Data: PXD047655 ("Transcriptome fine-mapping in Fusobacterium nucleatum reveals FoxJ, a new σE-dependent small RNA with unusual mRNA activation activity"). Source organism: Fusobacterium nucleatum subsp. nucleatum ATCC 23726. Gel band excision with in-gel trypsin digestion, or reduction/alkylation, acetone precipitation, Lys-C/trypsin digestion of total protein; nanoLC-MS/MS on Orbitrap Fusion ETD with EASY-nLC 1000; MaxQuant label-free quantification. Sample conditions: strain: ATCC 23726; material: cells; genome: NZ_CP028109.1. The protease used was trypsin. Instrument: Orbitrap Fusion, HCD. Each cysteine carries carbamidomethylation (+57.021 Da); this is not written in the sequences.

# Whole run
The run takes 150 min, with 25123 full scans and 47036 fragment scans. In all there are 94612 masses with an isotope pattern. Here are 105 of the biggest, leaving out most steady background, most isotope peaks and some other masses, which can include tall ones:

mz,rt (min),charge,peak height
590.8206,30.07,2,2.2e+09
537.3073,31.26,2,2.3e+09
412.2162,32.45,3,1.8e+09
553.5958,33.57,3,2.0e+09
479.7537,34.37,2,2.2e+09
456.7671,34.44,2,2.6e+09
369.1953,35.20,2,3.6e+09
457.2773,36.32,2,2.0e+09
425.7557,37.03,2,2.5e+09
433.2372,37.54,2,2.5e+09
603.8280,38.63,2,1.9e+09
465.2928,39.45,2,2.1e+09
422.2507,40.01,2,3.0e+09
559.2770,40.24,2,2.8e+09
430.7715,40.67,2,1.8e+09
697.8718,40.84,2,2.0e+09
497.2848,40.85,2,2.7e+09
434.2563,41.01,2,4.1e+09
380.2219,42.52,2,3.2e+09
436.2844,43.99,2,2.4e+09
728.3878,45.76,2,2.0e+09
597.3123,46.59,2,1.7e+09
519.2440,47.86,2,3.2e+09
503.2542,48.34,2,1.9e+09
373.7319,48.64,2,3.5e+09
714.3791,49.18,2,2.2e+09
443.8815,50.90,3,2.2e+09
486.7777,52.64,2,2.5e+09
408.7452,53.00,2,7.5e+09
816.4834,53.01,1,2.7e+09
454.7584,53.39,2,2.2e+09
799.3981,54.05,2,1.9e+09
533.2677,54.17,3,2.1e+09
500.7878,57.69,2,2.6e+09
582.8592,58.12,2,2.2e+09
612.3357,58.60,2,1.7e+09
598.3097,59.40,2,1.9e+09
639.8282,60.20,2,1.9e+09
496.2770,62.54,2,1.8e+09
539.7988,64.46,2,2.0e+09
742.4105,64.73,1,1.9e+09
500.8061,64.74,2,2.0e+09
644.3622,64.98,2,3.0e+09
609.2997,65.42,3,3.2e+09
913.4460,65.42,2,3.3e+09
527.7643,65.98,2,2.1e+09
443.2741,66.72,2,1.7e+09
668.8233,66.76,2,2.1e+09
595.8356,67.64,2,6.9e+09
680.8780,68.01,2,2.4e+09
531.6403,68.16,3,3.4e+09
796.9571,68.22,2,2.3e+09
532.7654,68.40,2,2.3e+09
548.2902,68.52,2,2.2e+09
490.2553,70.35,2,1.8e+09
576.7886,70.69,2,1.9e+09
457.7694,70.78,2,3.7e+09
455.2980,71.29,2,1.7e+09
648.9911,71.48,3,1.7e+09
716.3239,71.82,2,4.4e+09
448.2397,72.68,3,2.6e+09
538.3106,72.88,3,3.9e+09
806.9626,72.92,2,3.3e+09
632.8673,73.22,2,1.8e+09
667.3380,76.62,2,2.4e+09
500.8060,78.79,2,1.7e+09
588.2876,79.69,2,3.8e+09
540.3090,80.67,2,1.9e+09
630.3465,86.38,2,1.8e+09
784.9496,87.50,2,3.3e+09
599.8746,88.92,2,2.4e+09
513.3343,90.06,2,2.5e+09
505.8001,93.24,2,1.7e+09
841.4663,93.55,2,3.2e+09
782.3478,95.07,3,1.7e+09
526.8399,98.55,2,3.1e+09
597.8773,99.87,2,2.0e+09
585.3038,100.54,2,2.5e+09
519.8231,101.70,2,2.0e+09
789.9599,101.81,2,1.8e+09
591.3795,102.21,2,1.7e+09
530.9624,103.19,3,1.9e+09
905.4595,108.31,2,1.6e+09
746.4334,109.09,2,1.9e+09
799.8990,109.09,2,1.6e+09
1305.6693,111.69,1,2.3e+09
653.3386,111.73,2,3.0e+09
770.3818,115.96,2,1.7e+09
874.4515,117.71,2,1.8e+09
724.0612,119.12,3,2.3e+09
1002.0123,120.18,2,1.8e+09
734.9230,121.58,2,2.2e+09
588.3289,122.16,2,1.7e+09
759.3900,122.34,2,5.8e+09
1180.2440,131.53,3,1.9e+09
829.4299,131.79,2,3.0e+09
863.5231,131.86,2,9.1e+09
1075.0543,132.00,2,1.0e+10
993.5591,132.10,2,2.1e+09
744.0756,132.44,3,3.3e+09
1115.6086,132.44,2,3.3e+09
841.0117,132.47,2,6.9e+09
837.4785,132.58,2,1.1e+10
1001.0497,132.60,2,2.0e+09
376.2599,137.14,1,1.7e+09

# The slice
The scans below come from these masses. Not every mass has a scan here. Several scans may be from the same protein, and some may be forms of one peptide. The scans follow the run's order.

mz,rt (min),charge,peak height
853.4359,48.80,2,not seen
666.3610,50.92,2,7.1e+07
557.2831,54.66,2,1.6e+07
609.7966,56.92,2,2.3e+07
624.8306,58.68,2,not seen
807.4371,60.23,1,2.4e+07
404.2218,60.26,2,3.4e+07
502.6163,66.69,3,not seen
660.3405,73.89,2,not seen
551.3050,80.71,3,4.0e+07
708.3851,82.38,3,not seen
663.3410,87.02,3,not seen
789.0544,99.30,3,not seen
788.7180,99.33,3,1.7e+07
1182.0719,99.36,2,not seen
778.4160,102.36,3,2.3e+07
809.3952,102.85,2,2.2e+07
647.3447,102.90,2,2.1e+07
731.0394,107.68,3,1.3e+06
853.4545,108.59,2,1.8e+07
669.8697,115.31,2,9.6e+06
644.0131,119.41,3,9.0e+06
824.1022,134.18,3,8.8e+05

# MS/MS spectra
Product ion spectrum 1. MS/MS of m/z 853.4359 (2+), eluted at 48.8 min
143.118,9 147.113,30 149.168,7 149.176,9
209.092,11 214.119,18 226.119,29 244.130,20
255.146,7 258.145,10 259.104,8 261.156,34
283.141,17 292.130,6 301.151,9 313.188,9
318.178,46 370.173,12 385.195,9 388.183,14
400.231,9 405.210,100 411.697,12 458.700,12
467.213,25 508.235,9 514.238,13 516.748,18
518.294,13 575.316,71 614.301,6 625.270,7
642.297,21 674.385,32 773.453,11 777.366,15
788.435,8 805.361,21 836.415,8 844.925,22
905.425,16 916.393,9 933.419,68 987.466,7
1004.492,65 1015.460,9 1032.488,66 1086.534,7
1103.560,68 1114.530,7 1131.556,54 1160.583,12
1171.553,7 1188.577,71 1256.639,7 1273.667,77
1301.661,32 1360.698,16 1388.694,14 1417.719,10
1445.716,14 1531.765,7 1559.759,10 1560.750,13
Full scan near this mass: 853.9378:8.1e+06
Matched peaks: 147.113 (y1), 244.130 (y2-NH3), 258.145 (internal-GIS), 259.104 (internal-SGN), 261.156 (y2), 292.130 (internal-QY), 301.151 (y3-NH3), 318.178 (y3), 385.195 (b3), 388.183 (y4-NH3), 405.210 (y4), 458.700 (b7-NH3++), 467.213 (b7++), 508.235 (b8-NH3++), 514.238 (b4), 516.748 (b8++), 518.294 (y5), 575.316 (y6), 614.301 (a5), 625.270 (b5-NH3), 642.297 (b5), 674.385 (y7), 773.453 (y8), 777.366 (a6), 805.361 (b6), 844.925 (precursor-NH3++), 905.425 (a7), 916.393 (b7-NH3), 933.419 (b7), 1004.492 (a8), 1015.460 (b8-NH3), 1032.488 (b8), 1103.560 (a9), 1114.530 (b9-NH3), 1131.556 (b9), 1160.583 (a10), 1171.553 (b10-NH3), 1188.577 (b10), 1273.667 (a11), 1301.661 (b11), 1360.698 (a12), 1388.694 (b12), 1417.719 (a13), 1445.716 (b13), 1531.765 (a14), 1559.759 (b14), 1560.750 (b14 iso1)
Possible sequences: {"NNREQYQVVGISGNK": "99%"}
From: 1-deoxy-D-xylulose 5-phosphate reductoisomerase (dxr, Q8R622)

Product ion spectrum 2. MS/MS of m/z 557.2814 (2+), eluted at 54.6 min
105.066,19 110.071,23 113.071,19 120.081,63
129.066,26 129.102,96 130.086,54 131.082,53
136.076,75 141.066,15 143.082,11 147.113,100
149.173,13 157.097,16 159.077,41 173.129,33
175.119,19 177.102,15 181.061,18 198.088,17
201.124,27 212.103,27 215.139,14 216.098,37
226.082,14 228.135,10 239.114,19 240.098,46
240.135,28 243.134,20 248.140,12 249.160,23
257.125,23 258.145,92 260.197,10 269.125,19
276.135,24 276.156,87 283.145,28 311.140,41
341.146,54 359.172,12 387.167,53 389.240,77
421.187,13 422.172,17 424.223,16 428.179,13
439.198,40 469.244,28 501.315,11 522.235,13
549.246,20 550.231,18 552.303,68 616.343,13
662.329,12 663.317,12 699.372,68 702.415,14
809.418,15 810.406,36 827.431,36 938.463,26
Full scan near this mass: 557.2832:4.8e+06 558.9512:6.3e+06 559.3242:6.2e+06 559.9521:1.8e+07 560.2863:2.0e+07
Matched peaks: 120.081 (imm(F)), 129.102 (y1-H2O), 130.086 (y1-NH3), 131.082 (a2), 136.076 (imm(Y)), 141.066 (b2-H2O), 147.113 (y1), 159.077 (b2), 198.088 (internal-SQ-H2O), 215.139 (internal-IE-CO), 216.098 (internal-SQ), 243.134 (internal-IE), 248.140 (internal-QF-CO), 257.125 (internal-QQ), 258.145 (y2-H2O), 269.125 (b3-H2O), 276.135 (internal-QF), 276.156 (y2), 283.145 (internal-FY-CO), 311.140 (internal-FY), 389.240 (y3), 424.223 (internal-FYI), 439.198 (internal-QFY), 469.244 (y7-H2O++), 552.303 (y4), 699.372 (y5), 809.418 (y6-H2O), 810.406 (y6-NH3), 827.431 (y6), 938.463 (y7-NH3)
Possible sequences: {"ASQQFYIEK": "99%"}
From: DNA repair protein RecN (recN, D5RDZ1)

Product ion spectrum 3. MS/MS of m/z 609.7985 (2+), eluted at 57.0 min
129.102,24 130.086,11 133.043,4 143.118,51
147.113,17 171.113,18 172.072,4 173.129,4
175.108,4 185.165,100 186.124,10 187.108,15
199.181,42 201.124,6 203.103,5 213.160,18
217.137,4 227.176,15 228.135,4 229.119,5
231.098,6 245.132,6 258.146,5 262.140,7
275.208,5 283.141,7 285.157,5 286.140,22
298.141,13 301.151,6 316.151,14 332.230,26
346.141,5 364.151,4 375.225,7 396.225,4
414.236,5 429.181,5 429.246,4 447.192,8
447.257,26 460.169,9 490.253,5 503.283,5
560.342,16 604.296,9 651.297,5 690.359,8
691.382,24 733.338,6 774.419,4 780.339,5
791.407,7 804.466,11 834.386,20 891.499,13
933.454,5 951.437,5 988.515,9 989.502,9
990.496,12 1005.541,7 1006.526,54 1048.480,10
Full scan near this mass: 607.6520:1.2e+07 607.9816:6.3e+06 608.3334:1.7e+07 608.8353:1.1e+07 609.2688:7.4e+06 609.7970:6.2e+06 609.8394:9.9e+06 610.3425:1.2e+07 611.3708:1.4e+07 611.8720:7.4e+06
Matched peaks: 129.102 (y1-H2O), 130.086 (y1-NH3), 143.118 (a2), 147.113 (y1), 171.113 (b2), 258.146 (a3), 262.140 (y2), 286.140 (b3), 298.141 (internal-DVT-H2O), 316.151 (internal-DVT), 375.225 (y3), 460.169 (internal-TEND), 490.253 (y4), 604.296 (y5), 733.338 (y6), 834.386 (y7), 933.454 (y8), 1048.480 (y9)
Possible sequences: {"GIDVTENDLDK": "99%"}
From: DNA repair protein RecN (recN, D5RDZ1)

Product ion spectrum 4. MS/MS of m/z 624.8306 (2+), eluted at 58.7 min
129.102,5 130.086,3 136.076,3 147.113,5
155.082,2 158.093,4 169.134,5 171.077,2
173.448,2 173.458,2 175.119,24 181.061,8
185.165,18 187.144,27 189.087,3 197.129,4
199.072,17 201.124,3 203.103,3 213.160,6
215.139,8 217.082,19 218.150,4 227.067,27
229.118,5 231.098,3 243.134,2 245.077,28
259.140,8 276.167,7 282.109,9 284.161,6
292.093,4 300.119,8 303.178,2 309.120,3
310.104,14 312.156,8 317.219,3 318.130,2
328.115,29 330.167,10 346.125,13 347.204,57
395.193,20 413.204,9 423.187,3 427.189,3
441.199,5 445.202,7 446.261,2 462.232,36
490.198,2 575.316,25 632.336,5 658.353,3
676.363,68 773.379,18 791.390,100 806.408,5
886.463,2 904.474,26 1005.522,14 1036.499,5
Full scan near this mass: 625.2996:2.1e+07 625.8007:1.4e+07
Matched peaks: 129.102 (y1-H2O), 130.086 (y1-NH3), 147.113 (y1), 185.165 (a2), 201.124 (y2-NH3), 213.160 (b2), 218.150 (y2), 317.219 (y3), 395.193 (y7-NH3++), 446.261 (y4), 806.408 (y7), 1036.499 (y9)
Possible sequences: {"LVTESCLEVAK": "90%"}
From: S-methyl-5-thioribose-1-phosphate isomerase (mtnA, D5RDB1)
Another precursor seems to contribute: EDTLDTIDATR [z=2] - 175.119 (y1), 245.077 (b2), 276.167 (y2), 346.125 (b3), 347.204 (y3), 462.232 (y4), 575.316 (y5), 676.363 (y6), 791.390 (y7), 904.474 (y8), 1005.522 (y9)

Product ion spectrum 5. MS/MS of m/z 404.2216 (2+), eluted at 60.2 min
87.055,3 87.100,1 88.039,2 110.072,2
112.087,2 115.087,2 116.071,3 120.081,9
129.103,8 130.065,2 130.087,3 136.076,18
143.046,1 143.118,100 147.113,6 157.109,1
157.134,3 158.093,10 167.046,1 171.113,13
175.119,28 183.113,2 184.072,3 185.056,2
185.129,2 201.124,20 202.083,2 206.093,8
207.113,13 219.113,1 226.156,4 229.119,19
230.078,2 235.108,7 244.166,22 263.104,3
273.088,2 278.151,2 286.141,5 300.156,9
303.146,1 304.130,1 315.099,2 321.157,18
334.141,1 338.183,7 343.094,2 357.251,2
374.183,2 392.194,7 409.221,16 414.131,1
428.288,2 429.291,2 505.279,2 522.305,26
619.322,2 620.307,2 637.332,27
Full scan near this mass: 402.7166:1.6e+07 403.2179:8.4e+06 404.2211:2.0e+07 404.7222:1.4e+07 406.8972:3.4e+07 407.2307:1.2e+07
Matched peaks: 88.039 (imm(D)), 112.087 (imm(R-NH3)), 136.076 (imm(Y)), 143.118 (a2), 157.109 (y1-H2O), 157.134 (internal-LA-CO), 158.093 (y1-NH3), 171.113 (b2), 175.119 (y1), 185.129 (internal-LA), 201.124 (internal-ID-CO), 207.113 (internal-AY-CO), 229.119 (internal-ID), 235.108 (internal-AY), 286.141 (b3), 300.156 (internal-DLA), 321.157 (y2-NH3), 338.183 (y2), 392.194 (y3-NH3), 409.221 (y3), 505.279 (y4-NH3), 522.305 (y4), 619.322 (y5-H2O), 620.307 (y5-NH3), 637.332 (y5)
Possible sequences: {"GIDLAYR": "99%"}
From: 1-deoxy-D-xylulose 5-phosphate reductoisomerase (dxr, Q8R622)

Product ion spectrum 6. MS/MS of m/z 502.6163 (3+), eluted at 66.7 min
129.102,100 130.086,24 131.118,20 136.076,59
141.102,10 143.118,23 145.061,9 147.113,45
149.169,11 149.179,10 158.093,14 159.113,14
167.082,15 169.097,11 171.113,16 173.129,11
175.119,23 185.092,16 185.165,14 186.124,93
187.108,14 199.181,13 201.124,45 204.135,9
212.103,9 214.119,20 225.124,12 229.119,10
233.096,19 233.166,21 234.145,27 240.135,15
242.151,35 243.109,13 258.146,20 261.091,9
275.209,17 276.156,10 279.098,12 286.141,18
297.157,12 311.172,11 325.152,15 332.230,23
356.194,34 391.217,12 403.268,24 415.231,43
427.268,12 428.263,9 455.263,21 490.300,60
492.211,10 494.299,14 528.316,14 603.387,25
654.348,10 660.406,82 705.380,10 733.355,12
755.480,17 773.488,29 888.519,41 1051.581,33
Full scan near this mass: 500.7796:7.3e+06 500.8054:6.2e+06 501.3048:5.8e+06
Matched peaks: 129.102 (y1-H2O), 130.086 (y1-NH3), 136.076 (imm(Y)), 143.118 (internal-IG-CO), 147.113 (y1), 171.113 (internal-IG), 173.129 (internal-LS-CO), 186.124 (internal-GK), 201.124 (internal-LS), 214.119 (internal-NV), 225.124 (b2-NH3), 229.119 (internal-DI), 240.135 (internal-GLS-H2O), 242.151 (b2), 243.109 (internal-QN), 258.146 (internal-GLS), 275.209 (y2), 279.098 (internal-YD), 286.141 (internal-DIG), 332.230 (y3), 356.194 (b3), 403.268 (y4), 427.268 (a4), 455.263 (b4), 490.300 (y5), 492.211 (internal-NVYD), 603.387 (y6), 660.406 (y7), 733.355 (b6), 755.480 (y8-H2O), 773.488 (y8), 888.519 (y9), 1051.581 (y10)
Possible sequences: {"IQNVYDIGLSAGKK": "99%"}
From: Phospholipase, patatin family (HMPREF0397_1541, D5REA6)

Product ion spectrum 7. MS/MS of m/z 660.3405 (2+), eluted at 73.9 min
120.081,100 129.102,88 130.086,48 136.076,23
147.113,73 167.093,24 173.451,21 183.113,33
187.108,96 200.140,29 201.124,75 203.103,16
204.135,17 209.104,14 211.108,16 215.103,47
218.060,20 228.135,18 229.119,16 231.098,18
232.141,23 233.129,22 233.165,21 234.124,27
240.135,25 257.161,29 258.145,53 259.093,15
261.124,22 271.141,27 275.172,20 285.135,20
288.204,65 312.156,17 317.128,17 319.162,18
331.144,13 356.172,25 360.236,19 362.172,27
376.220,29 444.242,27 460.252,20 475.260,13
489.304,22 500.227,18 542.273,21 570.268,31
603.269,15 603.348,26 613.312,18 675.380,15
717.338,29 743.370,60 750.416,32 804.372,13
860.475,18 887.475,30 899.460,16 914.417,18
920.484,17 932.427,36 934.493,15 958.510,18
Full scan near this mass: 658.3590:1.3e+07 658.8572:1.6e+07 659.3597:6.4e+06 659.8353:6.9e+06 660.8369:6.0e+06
Matched peaks: 120.081 (imm(F)), 129.102 (y1-H2O), 130.086 (y1-NH3), 147.113 (y1), 187.108 (a2), 215.103 (b2), 257.161 (y2-H2O), 258.145 (y2-NH3), 275.172 (y2), 356.172 (internal-FAH), 362.172 (b3), 444.242 (y7++), 500.227 (internal-HFSQ), 542.273 (a5), 570.268 (b5), 603.348 (y5), 717.338 (b6), 750.416 (y6), 804.372 (b7), 887.475 (y7), 914.417 (b8-H2O), 932.427 (b8), 958.510 (y8)
Possible sequences: {"DVFAHFSQIQK": "99%"}
From: Cold-shock DNA-binding domain protein (cspE, D5RFU1)

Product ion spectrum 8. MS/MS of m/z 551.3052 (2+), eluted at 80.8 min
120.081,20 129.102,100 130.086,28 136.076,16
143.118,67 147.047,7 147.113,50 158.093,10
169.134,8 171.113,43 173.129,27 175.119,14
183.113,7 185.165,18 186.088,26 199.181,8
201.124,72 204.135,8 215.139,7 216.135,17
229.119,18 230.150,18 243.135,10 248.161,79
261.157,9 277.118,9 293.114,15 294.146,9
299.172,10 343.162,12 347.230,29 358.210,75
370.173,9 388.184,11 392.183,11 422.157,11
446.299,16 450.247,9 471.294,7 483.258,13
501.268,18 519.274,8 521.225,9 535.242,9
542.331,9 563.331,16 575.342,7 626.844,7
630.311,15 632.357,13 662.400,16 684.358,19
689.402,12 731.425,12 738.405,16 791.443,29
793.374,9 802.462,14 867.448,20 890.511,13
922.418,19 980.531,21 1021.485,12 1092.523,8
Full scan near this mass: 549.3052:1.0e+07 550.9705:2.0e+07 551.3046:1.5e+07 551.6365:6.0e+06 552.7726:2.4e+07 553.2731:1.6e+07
Matched peaks: 120.081 (imm(F)), 158.093 (y1-NH3), 175.119 (y1), 294.146 (b3-NH3), 450.247 (y3), 563.331 (y4), 662.400 (y5), 791.443 (y6), 890.511 (y7)
Possible sequences: {"NPVEVIFQR": "90%"}
From: S-methyl-5-thioribose-1-phosphate isomerase (mtnA, D5RDB1)
Another precursor seems to contribute: IGIDGSKLEYEVVTK [z=3] - 147.113 (y1), 171.113 (b2), 248.161 (y2), 347.230 (y3), 446.299 (y4), 575.342 (y5), 738.405 (y6), 867.448 (y7), 980.531 (y8)

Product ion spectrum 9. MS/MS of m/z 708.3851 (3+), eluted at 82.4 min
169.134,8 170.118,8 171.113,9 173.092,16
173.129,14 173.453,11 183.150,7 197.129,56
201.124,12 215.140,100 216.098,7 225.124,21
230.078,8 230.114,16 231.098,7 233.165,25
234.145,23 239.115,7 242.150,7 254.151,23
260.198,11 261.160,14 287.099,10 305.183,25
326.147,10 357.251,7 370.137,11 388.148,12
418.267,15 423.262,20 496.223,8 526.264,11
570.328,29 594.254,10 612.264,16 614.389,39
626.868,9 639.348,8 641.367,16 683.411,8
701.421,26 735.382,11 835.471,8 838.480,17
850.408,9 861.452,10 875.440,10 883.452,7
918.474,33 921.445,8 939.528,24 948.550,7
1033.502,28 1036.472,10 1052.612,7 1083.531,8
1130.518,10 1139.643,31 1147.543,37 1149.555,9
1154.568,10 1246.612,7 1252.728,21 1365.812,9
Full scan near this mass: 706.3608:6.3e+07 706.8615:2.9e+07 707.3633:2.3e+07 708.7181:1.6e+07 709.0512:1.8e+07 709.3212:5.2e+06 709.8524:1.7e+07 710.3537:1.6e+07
Matched peaks: 169.134 (internal-PV-CO), 171.113 (internal-IG), 197.129 (internal-PV), 201.124 (y4-NH3++), 215.140 (a2), 216.098 (internal-NT), 225.124 (b2-H2O), 230.078 (internal-DN), 230.114 (internal-TQ), 234.145 (y2), 239.115 (internal-TH), 242.150 (internal-QI), 287.099 (internal-GDN), 305.183 (y3), 326.147 (internal-THS), 388.148 (internal-GDNT), 418.267 (y4), 570.328 (y11++), 612.264 (b6-H2O), 614.389 (y6), 626.868 (y12++), 683.411 (y13++), 701.421 (y7), 838.480 (y8), 939.528 (y9), 1052.612 (y10), 1139.643 (y11), 1252.728 (y12), 1365.812 (y13)
Possible sequences: {"EIGDNTQIISITHSPVIASK": "99%"}
From: DNA repair protein RecN (recN, D5RDZ1)

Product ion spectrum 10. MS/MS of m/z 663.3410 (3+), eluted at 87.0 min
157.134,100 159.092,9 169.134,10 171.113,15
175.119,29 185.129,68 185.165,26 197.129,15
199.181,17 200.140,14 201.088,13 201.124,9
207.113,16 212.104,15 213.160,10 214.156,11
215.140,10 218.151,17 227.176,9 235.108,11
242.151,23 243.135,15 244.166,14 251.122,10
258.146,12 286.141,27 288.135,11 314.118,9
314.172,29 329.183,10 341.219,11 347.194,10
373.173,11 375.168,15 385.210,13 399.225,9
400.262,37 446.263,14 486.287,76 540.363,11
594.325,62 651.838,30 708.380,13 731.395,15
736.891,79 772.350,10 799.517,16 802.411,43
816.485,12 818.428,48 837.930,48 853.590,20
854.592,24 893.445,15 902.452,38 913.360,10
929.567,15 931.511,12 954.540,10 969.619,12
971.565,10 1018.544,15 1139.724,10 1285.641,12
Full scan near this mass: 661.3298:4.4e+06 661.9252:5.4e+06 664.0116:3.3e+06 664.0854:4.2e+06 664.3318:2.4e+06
Matched peaks: 157.134 (a2), 171.113 (internal-GI), 175.119 (y1), 185.129 (b2), 199.181 (internal-II-CO), 201.088 (internal-EA), 215.140 (internal-LE-CO), 227.176 (internal-II), 243.135 (internal-LE), 286.141 (internal-GID), 314.172 (b3), 385.210 (b4), 400.262 (y6++), 486.287 (y8++), 540.363 (y4-NH3), 594.325 (y10++), 651.838 (y11++), 708.380 (y12++), 736.891 (y13++), 799.517 (y6), 802.411 (y14++), 837.930 (y15++), 893.445 (y16-H2O++), 902.452 (y16++), 954.540 (y8-NH3), 971.565 (y8), 1285.641 (y11-NH3)
Possible sequences: {"ALEAMGIDTDGDEIIIRR": "99%"}
From: DNA repair protein RecN (recN, D5RDZ1)

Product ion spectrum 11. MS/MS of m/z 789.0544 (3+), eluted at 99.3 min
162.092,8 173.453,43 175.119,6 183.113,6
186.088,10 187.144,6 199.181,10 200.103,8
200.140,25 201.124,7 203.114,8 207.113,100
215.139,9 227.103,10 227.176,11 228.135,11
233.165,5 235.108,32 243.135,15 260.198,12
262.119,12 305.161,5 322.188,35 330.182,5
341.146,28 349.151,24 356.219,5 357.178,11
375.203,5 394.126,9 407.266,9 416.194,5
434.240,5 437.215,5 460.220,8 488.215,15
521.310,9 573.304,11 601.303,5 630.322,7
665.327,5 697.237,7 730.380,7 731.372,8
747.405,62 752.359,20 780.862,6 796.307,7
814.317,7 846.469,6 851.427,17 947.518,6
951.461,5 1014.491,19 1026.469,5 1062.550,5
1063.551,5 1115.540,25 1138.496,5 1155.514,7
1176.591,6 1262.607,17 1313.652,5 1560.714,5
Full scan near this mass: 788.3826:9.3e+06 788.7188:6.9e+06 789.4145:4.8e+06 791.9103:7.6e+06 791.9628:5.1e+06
Matched peaks: 207.113 (a2), 235.108 (b2), 260.198 (y2), 341.146 (internal-PEN), 349.151 (b3), 356.219 (internal-IEL), 357.178 (internal-NIE), 375.203 (internal-FNI), 407.266 (y3), 460.220 (internal-LVSC), 488.215 (internal-PENF), 521.310 (y4), 601.303 (internal-PENFL), 730.380 (y6-NH3), 747.405 (y6), 780.862 (y13++), 846.469 (y7), 947.518 (y8), 951.461 (y16++), 1062.550 (y9), 1063.551 (y9 iso1), 1176.591 (y10), 1313.652 (y11), 1560.714 (y13)
Possible sequences: {"SFNIELVSCHNDTVPENFLK with an M+2 precursor": "99%"}
From: Choline/ethanolamine kinase (HMPREF0397_0551, D5RBG6)

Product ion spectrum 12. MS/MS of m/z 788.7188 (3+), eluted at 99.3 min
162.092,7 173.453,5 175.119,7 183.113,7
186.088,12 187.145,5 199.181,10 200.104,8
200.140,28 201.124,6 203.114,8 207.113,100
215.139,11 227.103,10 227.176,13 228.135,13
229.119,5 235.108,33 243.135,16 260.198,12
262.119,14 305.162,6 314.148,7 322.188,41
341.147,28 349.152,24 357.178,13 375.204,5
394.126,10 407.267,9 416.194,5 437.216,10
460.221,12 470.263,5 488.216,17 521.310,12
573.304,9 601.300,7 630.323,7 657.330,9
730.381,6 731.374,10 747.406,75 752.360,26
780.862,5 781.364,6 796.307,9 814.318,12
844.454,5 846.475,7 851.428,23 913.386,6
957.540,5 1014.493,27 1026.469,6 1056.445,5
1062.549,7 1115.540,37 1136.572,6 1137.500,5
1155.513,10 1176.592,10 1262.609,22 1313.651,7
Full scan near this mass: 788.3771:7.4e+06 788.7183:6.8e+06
Matched peaks: 207.113 (a2), 235.108 (b2), 260.198 (y2), 341.147 (internal-PEN), 349.152 (b3), 357.178 (internal-NIE), 375.204 (internal-FNI), 407.267 (y3), 460.221 (internal-LVSC), 470.263 (internal-NIEL), 488.216 (internal-PENF), 521.310 (y4), 601.300 (internal-PENFL), 657.330 (y11++), 730.381 (y6-NH3), 747.406 (y6), 780.862 (y13++), 781.364 (y13++ iso1), 846.475 (y7), 1062.549 (y9), 1176.592 (y10), 1313.651 (y11)
Possible sequences: {"SFNIELVSCHNDTVPENFLK with an M+1 precursor": "99%"}
From: Choline/ethanolamine kinase (HMPREF0397_0551, D5RBG6)

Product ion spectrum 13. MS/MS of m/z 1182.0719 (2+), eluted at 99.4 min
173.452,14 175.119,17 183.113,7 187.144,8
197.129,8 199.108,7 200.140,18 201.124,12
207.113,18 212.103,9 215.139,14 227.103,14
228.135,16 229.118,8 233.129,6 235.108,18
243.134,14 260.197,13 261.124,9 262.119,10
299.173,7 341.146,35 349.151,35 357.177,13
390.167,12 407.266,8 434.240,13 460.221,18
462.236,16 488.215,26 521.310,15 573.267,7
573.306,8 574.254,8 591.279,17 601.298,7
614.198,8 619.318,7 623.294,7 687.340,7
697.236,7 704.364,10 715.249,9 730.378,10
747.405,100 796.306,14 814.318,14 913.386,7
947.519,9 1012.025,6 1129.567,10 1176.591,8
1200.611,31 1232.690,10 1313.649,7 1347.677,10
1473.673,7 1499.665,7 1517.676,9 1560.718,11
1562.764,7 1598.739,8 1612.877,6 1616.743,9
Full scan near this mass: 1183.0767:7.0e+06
Matched peaks: 183.113 (internal-TV-H2O), 197.129 (internal-VP), 199.108 (internal-PE-CO), 200.140 (internal-NI-CO), 201.124 (internal-TV), 207.113 (a2), 215.139 (internal-IE-CO), 227.103 (internal-PE), 228.135 (internal-NI), 235.108 (b2), 243.134 (internal-IE), 260.197 (y2), 262.119 (internal-FN), 341.146 (internal-PEN), 349.151 (b3), 357.177 (internal-NIE), 407.266 (y3), 434.240 (a4), 460.221 (internal-LVSC), 462.236 (b4), 488.215 (internal-PENF), 521.310 (y4), 573.267 (b5-H2O), 574.254 (b5-NH3), 591.279 (b5), 601.298 (internal-PENFL), 687.340 (b6-NH3), 704.364 (b6), 730.378 (y6-NH3), 747.405 (y6), 947.519 (y8), 1176.591 (y10), 1313.649 (y11), 1473.673 (y12), 1499.665 (b13-H2O), 1517.676 (b13), 1560.718 (y13), 1598.739 (b14-H2O), 1616.743 (b14)
Possible sequences: {"SFNIELVSCHNDTVPENFLK": "99%"}
From: Choline/ethanolamine kinase (HMPREF0397_0551, D5RBG6)

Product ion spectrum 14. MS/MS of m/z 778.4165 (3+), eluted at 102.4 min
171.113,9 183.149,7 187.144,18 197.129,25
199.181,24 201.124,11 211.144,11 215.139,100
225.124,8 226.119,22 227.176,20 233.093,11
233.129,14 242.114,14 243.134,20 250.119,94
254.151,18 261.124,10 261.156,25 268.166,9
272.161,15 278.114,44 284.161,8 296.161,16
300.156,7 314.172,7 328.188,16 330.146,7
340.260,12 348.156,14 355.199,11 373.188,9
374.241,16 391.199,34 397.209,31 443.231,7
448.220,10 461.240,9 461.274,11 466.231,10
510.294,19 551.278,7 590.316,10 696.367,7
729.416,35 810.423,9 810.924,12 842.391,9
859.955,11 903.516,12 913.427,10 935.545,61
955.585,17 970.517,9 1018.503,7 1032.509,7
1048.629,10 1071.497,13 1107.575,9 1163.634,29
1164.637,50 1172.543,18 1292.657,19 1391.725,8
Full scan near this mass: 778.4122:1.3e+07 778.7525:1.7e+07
Matched peaks: 215.139 (a2), 225.124 (b2-H2O), 243.134 (b2), 254.151 (internal-IAS-H2O), 261.156 (y2), 272.161 (internal-IAS), 296.161 (b3-H2O), 314.172 (b3), 328.188 (internal-LVD), 374.241 (y3), 696.367 (y12++), 810.423 (y14++), 810.924 (y14++ iso1), 859.955 (y15++), 970.517 (y8), 1107.575 (y9), 1292.657 (y11), 1391.725 (y12)
Possible sequences: {"EIASTLVDIVGQHSHQMLLNK": "99%"}
From: DNA repair protein RecN (recN, D5RDZ1)
Another precursor seems to contribute: NYIPYSLIESNLK [z=2] - 278.114 (b2), 391.199 (b3), 461.274 (y4), 590.316 (y5), 903.516 (y8), 1163.634 (y10)

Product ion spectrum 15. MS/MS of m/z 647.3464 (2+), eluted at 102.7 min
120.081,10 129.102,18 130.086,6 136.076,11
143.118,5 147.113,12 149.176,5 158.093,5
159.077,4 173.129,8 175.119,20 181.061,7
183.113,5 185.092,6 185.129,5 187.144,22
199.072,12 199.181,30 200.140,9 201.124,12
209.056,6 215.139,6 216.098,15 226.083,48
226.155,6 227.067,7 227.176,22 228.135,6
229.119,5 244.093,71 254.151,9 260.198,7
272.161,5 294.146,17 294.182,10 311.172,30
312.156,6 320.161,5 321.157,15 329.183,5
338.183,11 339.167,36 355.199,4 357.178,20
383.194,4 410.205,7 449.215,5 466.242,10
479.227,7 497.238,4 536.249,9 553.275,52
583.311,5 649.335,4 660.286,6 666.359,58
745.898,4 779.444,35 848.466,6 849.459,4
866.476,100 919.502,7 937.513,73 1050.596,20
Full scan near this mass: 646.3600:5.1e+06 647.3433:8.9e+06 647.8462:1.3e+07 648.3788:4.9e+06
Matched peaks: 136.076 (imm(Y)), 158.093 (y1-NH3), 159.077 (internal-AS), 173.129 (internal-SL-CO), 175.119 (y1), 183.113 (internal-SL-H2O), 185.129 (internal-LA), 199.181 (internal-LL-CO), 200.140 (internal-NL-CO), 201.124 (internal-SL), 216.098 (a2), 226.083 (b2-H2O), 227.067 (b2-NH3), 227.176 (internal-LL), 228.135 (internal-NL), 244.093 (b2), 254.151 (internal-LAS-H2O), 272.161 (internal-LAS), 321.157 (y2-NH3), 329.183 (a3), 338.183 (y2), 339.167 (b3-H2O), 357.178 (b3), 410.205 (b4-H2O), 449.215 (y3-NH3), 466.242 (y3), 497.238 (b5-H2O), 536.249 (y4-NH3), 553.275 (y4), 649.335 (y5-NH3), 666.359 (y5), 779.444 (y6), 848.466 (y7-H2O), 866.476 (y7), 919.502 (y8-H2O), 937.513 (y8), 1050.596 (y9)
Possible sequences: {"ENLASLLSQYR": "99%"}
From: DNA repair protein RecN (recN, D5RDZ1)

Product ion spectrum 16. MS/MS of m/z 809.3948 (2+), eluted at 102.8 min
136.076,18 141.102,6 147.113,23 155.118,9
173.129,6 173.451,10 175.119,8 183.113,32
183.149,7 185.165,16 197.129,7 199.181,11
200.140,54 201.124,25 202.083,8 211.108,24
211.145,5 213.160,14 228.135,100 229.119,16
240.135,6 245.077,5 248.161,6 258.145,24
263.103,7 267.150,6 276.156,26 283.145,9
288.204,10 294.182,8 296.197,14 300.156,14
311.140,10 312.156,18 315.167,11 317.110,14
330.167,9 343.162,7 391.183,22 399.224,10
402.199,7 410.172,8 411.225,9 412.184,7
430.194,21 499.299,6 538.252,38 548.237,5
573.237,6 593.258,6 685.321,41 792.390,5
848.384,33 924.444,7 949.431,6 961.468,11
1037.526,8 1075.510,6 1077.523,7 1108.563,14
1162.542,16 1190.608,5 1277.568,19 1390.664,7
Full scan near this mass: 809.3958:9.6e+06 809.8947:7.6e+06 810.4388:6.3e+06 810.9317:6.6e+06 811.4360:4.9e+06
Matched peaks: 136.076 (imm(Y)), 147.113 (y1), 200.140 (a2), 201.124 (internal-ID-CO), 202.083 (internal-SN), 211.108 (b2-NH3), 228.135 (b2), 229.119 (internal-ID), 245.077 (internal-DE), 258.145 (y2-H2O), 263.103 (internal-FD), 276.156 (y2), 283.145 (internal-YF-CO), 311.140 (internal-YF), 315.167 (internal-SNL), 317.110 (internal-DSN), 343.162 (internal-NID), 391.183 (y3), 410.172 (internal-FFD), 430.194 (internal-NIDS), 538.252 (y4), 573.237 (internal-YFFD), 685.321 (y5), 848.384 (y6), 961.468 (y7), 1075.510 (y8), 1162.542 (y9), 1277.568 (y10), 1390.664 (y11)
Possible sequences: {"INIDSNLYFFDEK": "99%"}
From: Choline/ethanolamine kinase (HMPREF0397_0551, D5RBG6)

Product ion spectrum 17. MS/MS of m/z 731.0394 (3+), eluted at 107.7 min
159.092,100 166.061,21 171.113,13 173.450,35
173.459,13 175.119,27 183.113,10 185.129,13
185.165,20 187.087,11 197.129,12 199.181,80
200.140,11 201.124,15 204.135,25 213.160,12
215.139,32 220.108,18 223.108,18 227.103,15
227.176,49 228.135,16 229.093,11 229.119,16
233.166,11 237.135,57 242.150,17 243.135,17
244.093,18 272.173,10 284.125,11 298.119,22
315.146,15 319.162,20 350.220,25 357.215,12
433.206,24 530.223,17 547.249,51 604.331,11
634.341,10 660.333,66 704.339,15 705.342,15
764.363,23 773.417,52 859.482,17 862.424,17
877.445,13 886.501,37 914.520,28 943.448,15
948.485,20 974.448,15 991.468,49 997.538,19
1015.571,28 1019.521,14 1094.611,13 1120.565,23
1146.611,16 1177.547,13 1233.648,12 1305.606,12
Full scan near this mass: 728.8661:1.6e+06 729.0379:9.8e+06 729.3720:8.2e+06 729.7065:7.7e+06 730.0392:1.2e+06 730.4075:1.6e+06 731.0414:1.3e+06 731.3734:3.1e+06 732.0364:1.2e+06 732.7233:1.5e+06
Matched peaks: 159.092 (imm(W)), 204.135 (y2), 319.162 (y3), 433.206 (y4), 530.223 (y5-NH3), 547.249 (y5), 634.341 (b5), 660.333 (y6), 773.417 (y7), 862.424 (b7), 886.501 (y8), 974.448 (b8-NH3), 991.468 (b8), 997.538 (y9-NH3), 1177.547 (b9), 1305.606 (b10)
Possible sequences: {"KINMFNNEWQLLLNNDGK": "99%"}
From: Choline/ethanolamine kinase (HMPREF0397_0551, D5RBG6)

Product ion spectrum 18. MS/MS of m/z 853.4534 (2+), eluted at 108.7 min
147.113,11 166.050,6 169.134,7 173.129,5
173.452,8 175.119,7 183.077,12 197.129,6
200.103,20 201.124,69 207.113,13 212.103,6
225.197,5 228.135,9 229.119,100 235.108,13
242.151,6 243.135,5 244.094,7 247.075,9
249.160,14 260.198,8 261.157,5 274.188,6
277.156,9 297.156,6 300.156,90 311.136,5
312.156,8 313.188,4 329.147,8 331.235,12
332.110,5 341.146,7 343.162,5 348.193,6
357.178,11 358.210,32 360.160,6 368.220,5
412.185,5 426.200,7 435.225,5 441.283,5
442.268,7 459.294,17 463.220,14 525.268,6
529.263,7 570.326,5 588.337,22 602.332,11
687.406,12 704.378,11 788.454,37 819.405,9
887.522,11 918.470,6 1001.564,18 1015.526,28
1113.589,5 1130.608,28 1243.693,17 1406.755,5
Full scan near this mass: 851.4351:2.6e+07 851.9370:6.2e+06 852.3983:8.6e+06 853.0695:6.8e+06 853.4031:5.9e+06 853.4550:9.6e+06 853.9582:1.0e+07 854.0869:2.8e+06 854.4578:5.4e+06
Matched peaks: 147.113 (y1), 200.103 (internal-QA), 201.124 (a2), 207.113 (internal-AY-CO), 229.119 (b2), 235.108 (internal-AY), 243.135 (internal-LE), 244.094 (internal-EN), 249.160 (internal-YL-CO), 260.198 (y2), 277.156 (internal-YL), 300.156 (b3), 311.136 (internal-EQA-H2O), 313.188 (internal-QAL), 329.147 (internal-EQA), 331.235 (y3), 343.162 (internal-ENV), 348.193 (internal-LAY), 357.178 (internal-LEN), 435.225 (a4), 441.283 (y4-H2O), 442.268 (y4-NH3), 459.294 (y4), 463.220 (b4), 570.326 (y5-H2O), 588.337 (y5), 687.406 (y6), 788.454 (y7), 887.522 (y8), 1001.564 (y9), 1113.589 (y10-NH3), 1130.608 (y10), 1243.693 (y11), 1406.755 (y12)
Possible sequences: {"DLAYLENVTVEQALK": "99%"}
From: 1-deoxy-D-xylulose 5-phosphate reductoisomerase (dxr, Q8R622)

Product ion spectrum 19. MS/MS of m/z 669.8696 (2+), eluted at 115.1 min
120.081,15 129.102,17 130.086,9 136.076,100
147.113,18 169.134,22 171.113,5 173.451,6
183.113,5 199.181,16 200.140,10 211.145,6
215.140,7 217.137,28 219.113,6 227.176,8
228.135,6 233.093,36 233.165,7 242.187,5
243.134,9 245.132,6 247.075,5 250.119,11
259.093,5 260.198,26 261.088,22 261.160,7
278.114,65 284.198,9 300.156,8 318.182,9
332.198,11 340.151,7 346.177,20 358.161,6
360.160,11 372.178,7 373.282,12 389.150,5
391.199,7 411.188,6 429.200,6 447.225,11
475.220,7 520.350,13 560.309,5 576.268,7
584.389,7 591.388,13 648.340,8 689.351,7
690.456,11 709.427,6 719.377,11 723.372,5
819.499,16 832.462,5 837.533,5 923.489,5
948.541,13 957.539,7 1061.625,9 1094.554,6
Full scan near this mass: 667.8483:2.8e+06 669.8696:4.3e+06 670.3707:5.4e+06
Matched peaks: 120.081 (imm(F)), 129.102 (y1-H2O), 130.086 (y1-NH3), 136.076 (imm(Y)), 147.113 (y1), 171.113 (internal-VA), 199.181 (internal-IL-CO), 200.140 (internal-NL-CO), 215.140 (internal-LE-CO), 219.113 (internal-AF), 227.176 (internal-IL), 228.135 (internal-NL), 233.165 (internal-FI-CO), 242.187 (y2-H2O), 243.134 (internal-LE), 250.119 (a2), 259.093 (internal-EE), 260.198 (y2), 261.088 (b2-NH3), 261.160 (internal-FI), 278.114 (b2), 300.156 (internal-EVA), 318.182 (internal-VAF), 332.198 (internal-AFI), 340.151 (internal-EEV-H2O), 358.161 (internal-EEV), 372.178 (internal-LEE), 373.282 (y3), 391.199 (b3), 429.200 (internal-EEVA), 447.225 (internal-EVAF), 520.350 (y4), 591.388 (y5), 690.456 (y6), 819.499 (y7), 948.541 (y8), 1061.625 (y9)
Possible sequences: {"YNLEEVAFILK": "99%"}
From: Choline/ethanolamine kinase (HMPREF0397_0551, D5RBG6)

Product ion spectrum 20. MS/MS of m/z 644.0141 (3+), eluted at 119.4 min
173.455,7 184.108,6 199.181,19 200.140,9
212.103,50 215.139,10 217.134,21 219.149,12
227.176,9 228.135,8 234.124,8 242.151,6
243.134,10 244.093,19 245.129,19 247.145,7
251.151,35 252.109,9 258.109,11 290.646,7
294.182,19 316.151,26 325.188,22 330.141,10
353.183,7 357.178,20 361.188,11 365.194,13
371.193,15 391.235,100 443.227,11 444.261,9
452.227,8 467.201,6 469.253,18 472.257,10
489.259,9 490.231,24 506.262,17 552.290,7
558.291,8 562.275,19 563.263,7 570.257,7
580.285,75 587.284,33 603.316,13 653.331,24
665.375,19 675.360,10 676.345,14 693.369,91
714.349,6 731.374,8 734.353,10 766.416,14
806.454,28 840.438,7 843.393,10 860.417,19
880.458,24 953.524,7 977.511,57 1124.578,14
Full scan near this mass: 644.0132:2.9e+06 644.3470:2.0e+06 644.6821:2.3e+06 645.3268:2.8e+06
Matched peaks: 184.108 (internal-PN-CO), 199.181 (internal-II-CO), 200.140 (internal-NI-CO), 212.103 (internal-PN), 217.134 (internal-FP-CO), 227.176 (internal-II), 228.135 (internal-NI), 242.151 (internal-QI), 245.129 (internal-FP), 251.151 (b2), 252.109 (internal-HN), 290.646 (b5++), 294.182 (y2), 325.188 (internal-PNI), 330.141 (internal-NSQ), 365.194 (b3), 391.235 (y3), 443.227 (internal-NSQI), 452.227 (b4), 467.201 (internal-HNSQ), 472.257 (internal-IFPN), 489.259 (y8++), 490.231 (internal-NIFD), 506.262 (y4), 552.290 (a5), 562.275 (b5-H2O), 563.263 (b5-NH3), 580.285 (b5), 587.284 (internal-PNIFD), 653.331 (y5), 665.375 (a6), 675.360 (b6-H2O), 676.345 (b6-NH3), 693.369 (b6), 766.416 (y6), 806.454 (b7), 840.438 (y14++), 880.458 (y7), 953.524 (b8), 977.511 (y8), 1124.578 (y9)
Possible sequences: {"LHNSQIIFPNIFDPFK": "99%"}
From: Choline/ethanolamine kinase (HMPREF0397_0551, D5RBG6)

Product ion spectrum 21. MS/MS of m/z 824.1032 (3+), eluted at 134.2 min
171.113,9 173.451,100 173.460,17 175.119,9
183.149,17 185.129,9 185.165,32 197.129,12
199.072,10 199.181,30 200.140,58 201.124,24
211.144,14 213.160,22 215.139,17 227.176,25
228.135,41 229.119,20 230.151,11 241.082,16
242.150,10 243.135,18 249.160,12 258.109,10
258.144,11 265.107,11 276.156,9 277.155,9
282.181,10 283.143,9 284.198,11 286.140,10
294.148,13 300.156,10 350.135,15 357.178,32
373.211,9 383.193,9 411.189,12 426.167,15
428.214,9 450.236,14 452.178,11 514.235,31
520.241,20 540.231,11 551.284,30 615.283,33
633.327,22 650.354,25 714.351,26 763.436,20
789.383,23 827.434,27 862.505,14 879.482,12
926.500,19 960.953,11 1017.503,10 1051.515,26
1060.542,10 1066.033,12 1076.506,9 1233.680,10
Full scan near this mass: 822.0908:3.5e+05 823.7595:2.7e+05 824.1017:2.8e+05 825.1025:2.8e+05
Matched peaks: 200.140 (a2), 228.135 (b2), 230.151 (y2-CH4SO), 258.144 (internal-VTG), 294.148 (y2), 300.156 (internal-EGI), 357.178 (b3), 428.214 (internal-LQEG), 450.236 (y4-CH4SO), 514.235 (y4), 520.241 (b4), 551.284 (y5-CH4SO), 615.283 (y5), 633.327 (b5), 650.354 (y6-CH4SO), 714.351 (y6), 763.436 (y7-CH4SO), 827.434 (y7), 862.505 (y8-CH4SO), 926.500 (y8), 1060.542 (b9), 1233.680 (y11-CH4SO)
Possible sequences: {"NIEYLLQEGIEEIVIVTGYM[Oxidation]K": "90%"}
From: Choline/ethanolamine kinase (HMPREF0397_0551, D5RBG6)

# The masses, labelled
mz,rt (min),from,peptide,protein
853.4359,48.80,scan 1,NNREQYQVVGISGNK,dxr
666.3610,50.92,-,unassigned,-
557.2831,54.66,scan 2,ASQQFYIEK,recN
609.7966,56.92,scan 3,GIDVTENDLDK,recN
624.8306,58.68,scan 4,LVTESCLEVAK,mtnA
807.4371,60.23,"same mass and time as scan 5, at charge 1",GIDLAYR,dxr
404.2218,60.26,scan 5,GIDLAYR,dxr
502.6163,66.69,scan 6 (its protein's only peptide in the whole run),IQNVYDIGLSAGKK,"Phospholipase, patatin family (D5REA6) (rests on one peptide)"
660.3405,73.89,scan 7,DVFAHFSQIQK,cspE
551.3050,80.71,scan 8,NPVEVIFQR,mtnA
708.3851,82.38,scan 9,EIGDNTQIISITHSPVIASK,recN
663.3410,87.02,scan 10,ALEAMGIDTDGDEIIIRR,recN
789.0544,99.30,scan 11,SFNIELVSCHNDTVPENFLK with an M+2 precursor,Choline/ethanolamine kinase (D5RBG6)
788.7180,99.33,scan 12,SFNIELVSCHNDTVPENFLK with an M+1 precursor,Choline/ethanolamine kinase (D5RBG6)
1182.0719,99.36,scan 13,SFNIELVSCHNDTVPENFLK,Choline/ethanolamine kinase (D5RBG6)
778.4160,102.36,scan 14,EIASTLVDIVGQHSHQMLLNK,recN
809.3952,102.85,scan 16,INIDSNLYFFDEK,Choline/ethanolamine kinase (D5RBG6)
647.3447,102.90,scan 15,ENLASLLSQYR,recN
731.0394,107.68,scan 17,KINMFNNEWQLLLNNDGK,Choline/ethanolamine kinase (D5RBG6)
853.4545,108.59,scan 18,DLAYLENVTVEQALK,dxr
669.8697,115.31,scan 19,YNLEEVAFILK,Choline/ethanolamine kinase (D5RBG6)
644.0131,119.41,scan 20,LHNSQIIFPNIFDPFK,Choline/ethanolamine kinase (D5RBG6)
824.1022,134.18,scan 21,NIEYLLQEGIEEIVIVTGYM[Oxidation]K,Choline/ethanolamine kinase (D5RBG6)

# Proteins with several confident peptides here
- Scans 1, 5 and 18: 3 peptides of 1-deoxy-D-xylulose 5-phosphate reductoisomerase (dxr, Q8R622). These scans cover residues 23-37, 182-196 and 306-312 of its 387 residues.
- Scans 2, 3, 9, 10, 14 and 15: 6 peptides of DNA repair protein RecN (recN, D5RDZ1). These scans cover residues 82-99, 123-143, 163-173, 295-305 and 483-511 of its 558 residues.
- Scans 4 and 8: 2 peptides of S-methyl-5-thioribose-1-phosphate isomerase (mtnA, D5RDB1). These scans cover residues 109-119 and 127-135 of its 349 residues.
- Scans 11, 12, 13, 16, 17, 19, 20 and 21: 6 peptides of Choline/ethanolamine kinase (HMPREF0397_0551, D5RBG6). These scans cover residues 37-57, 124-141, 309-321, 343-353, 355-370 and 406-425 of its 534 residues.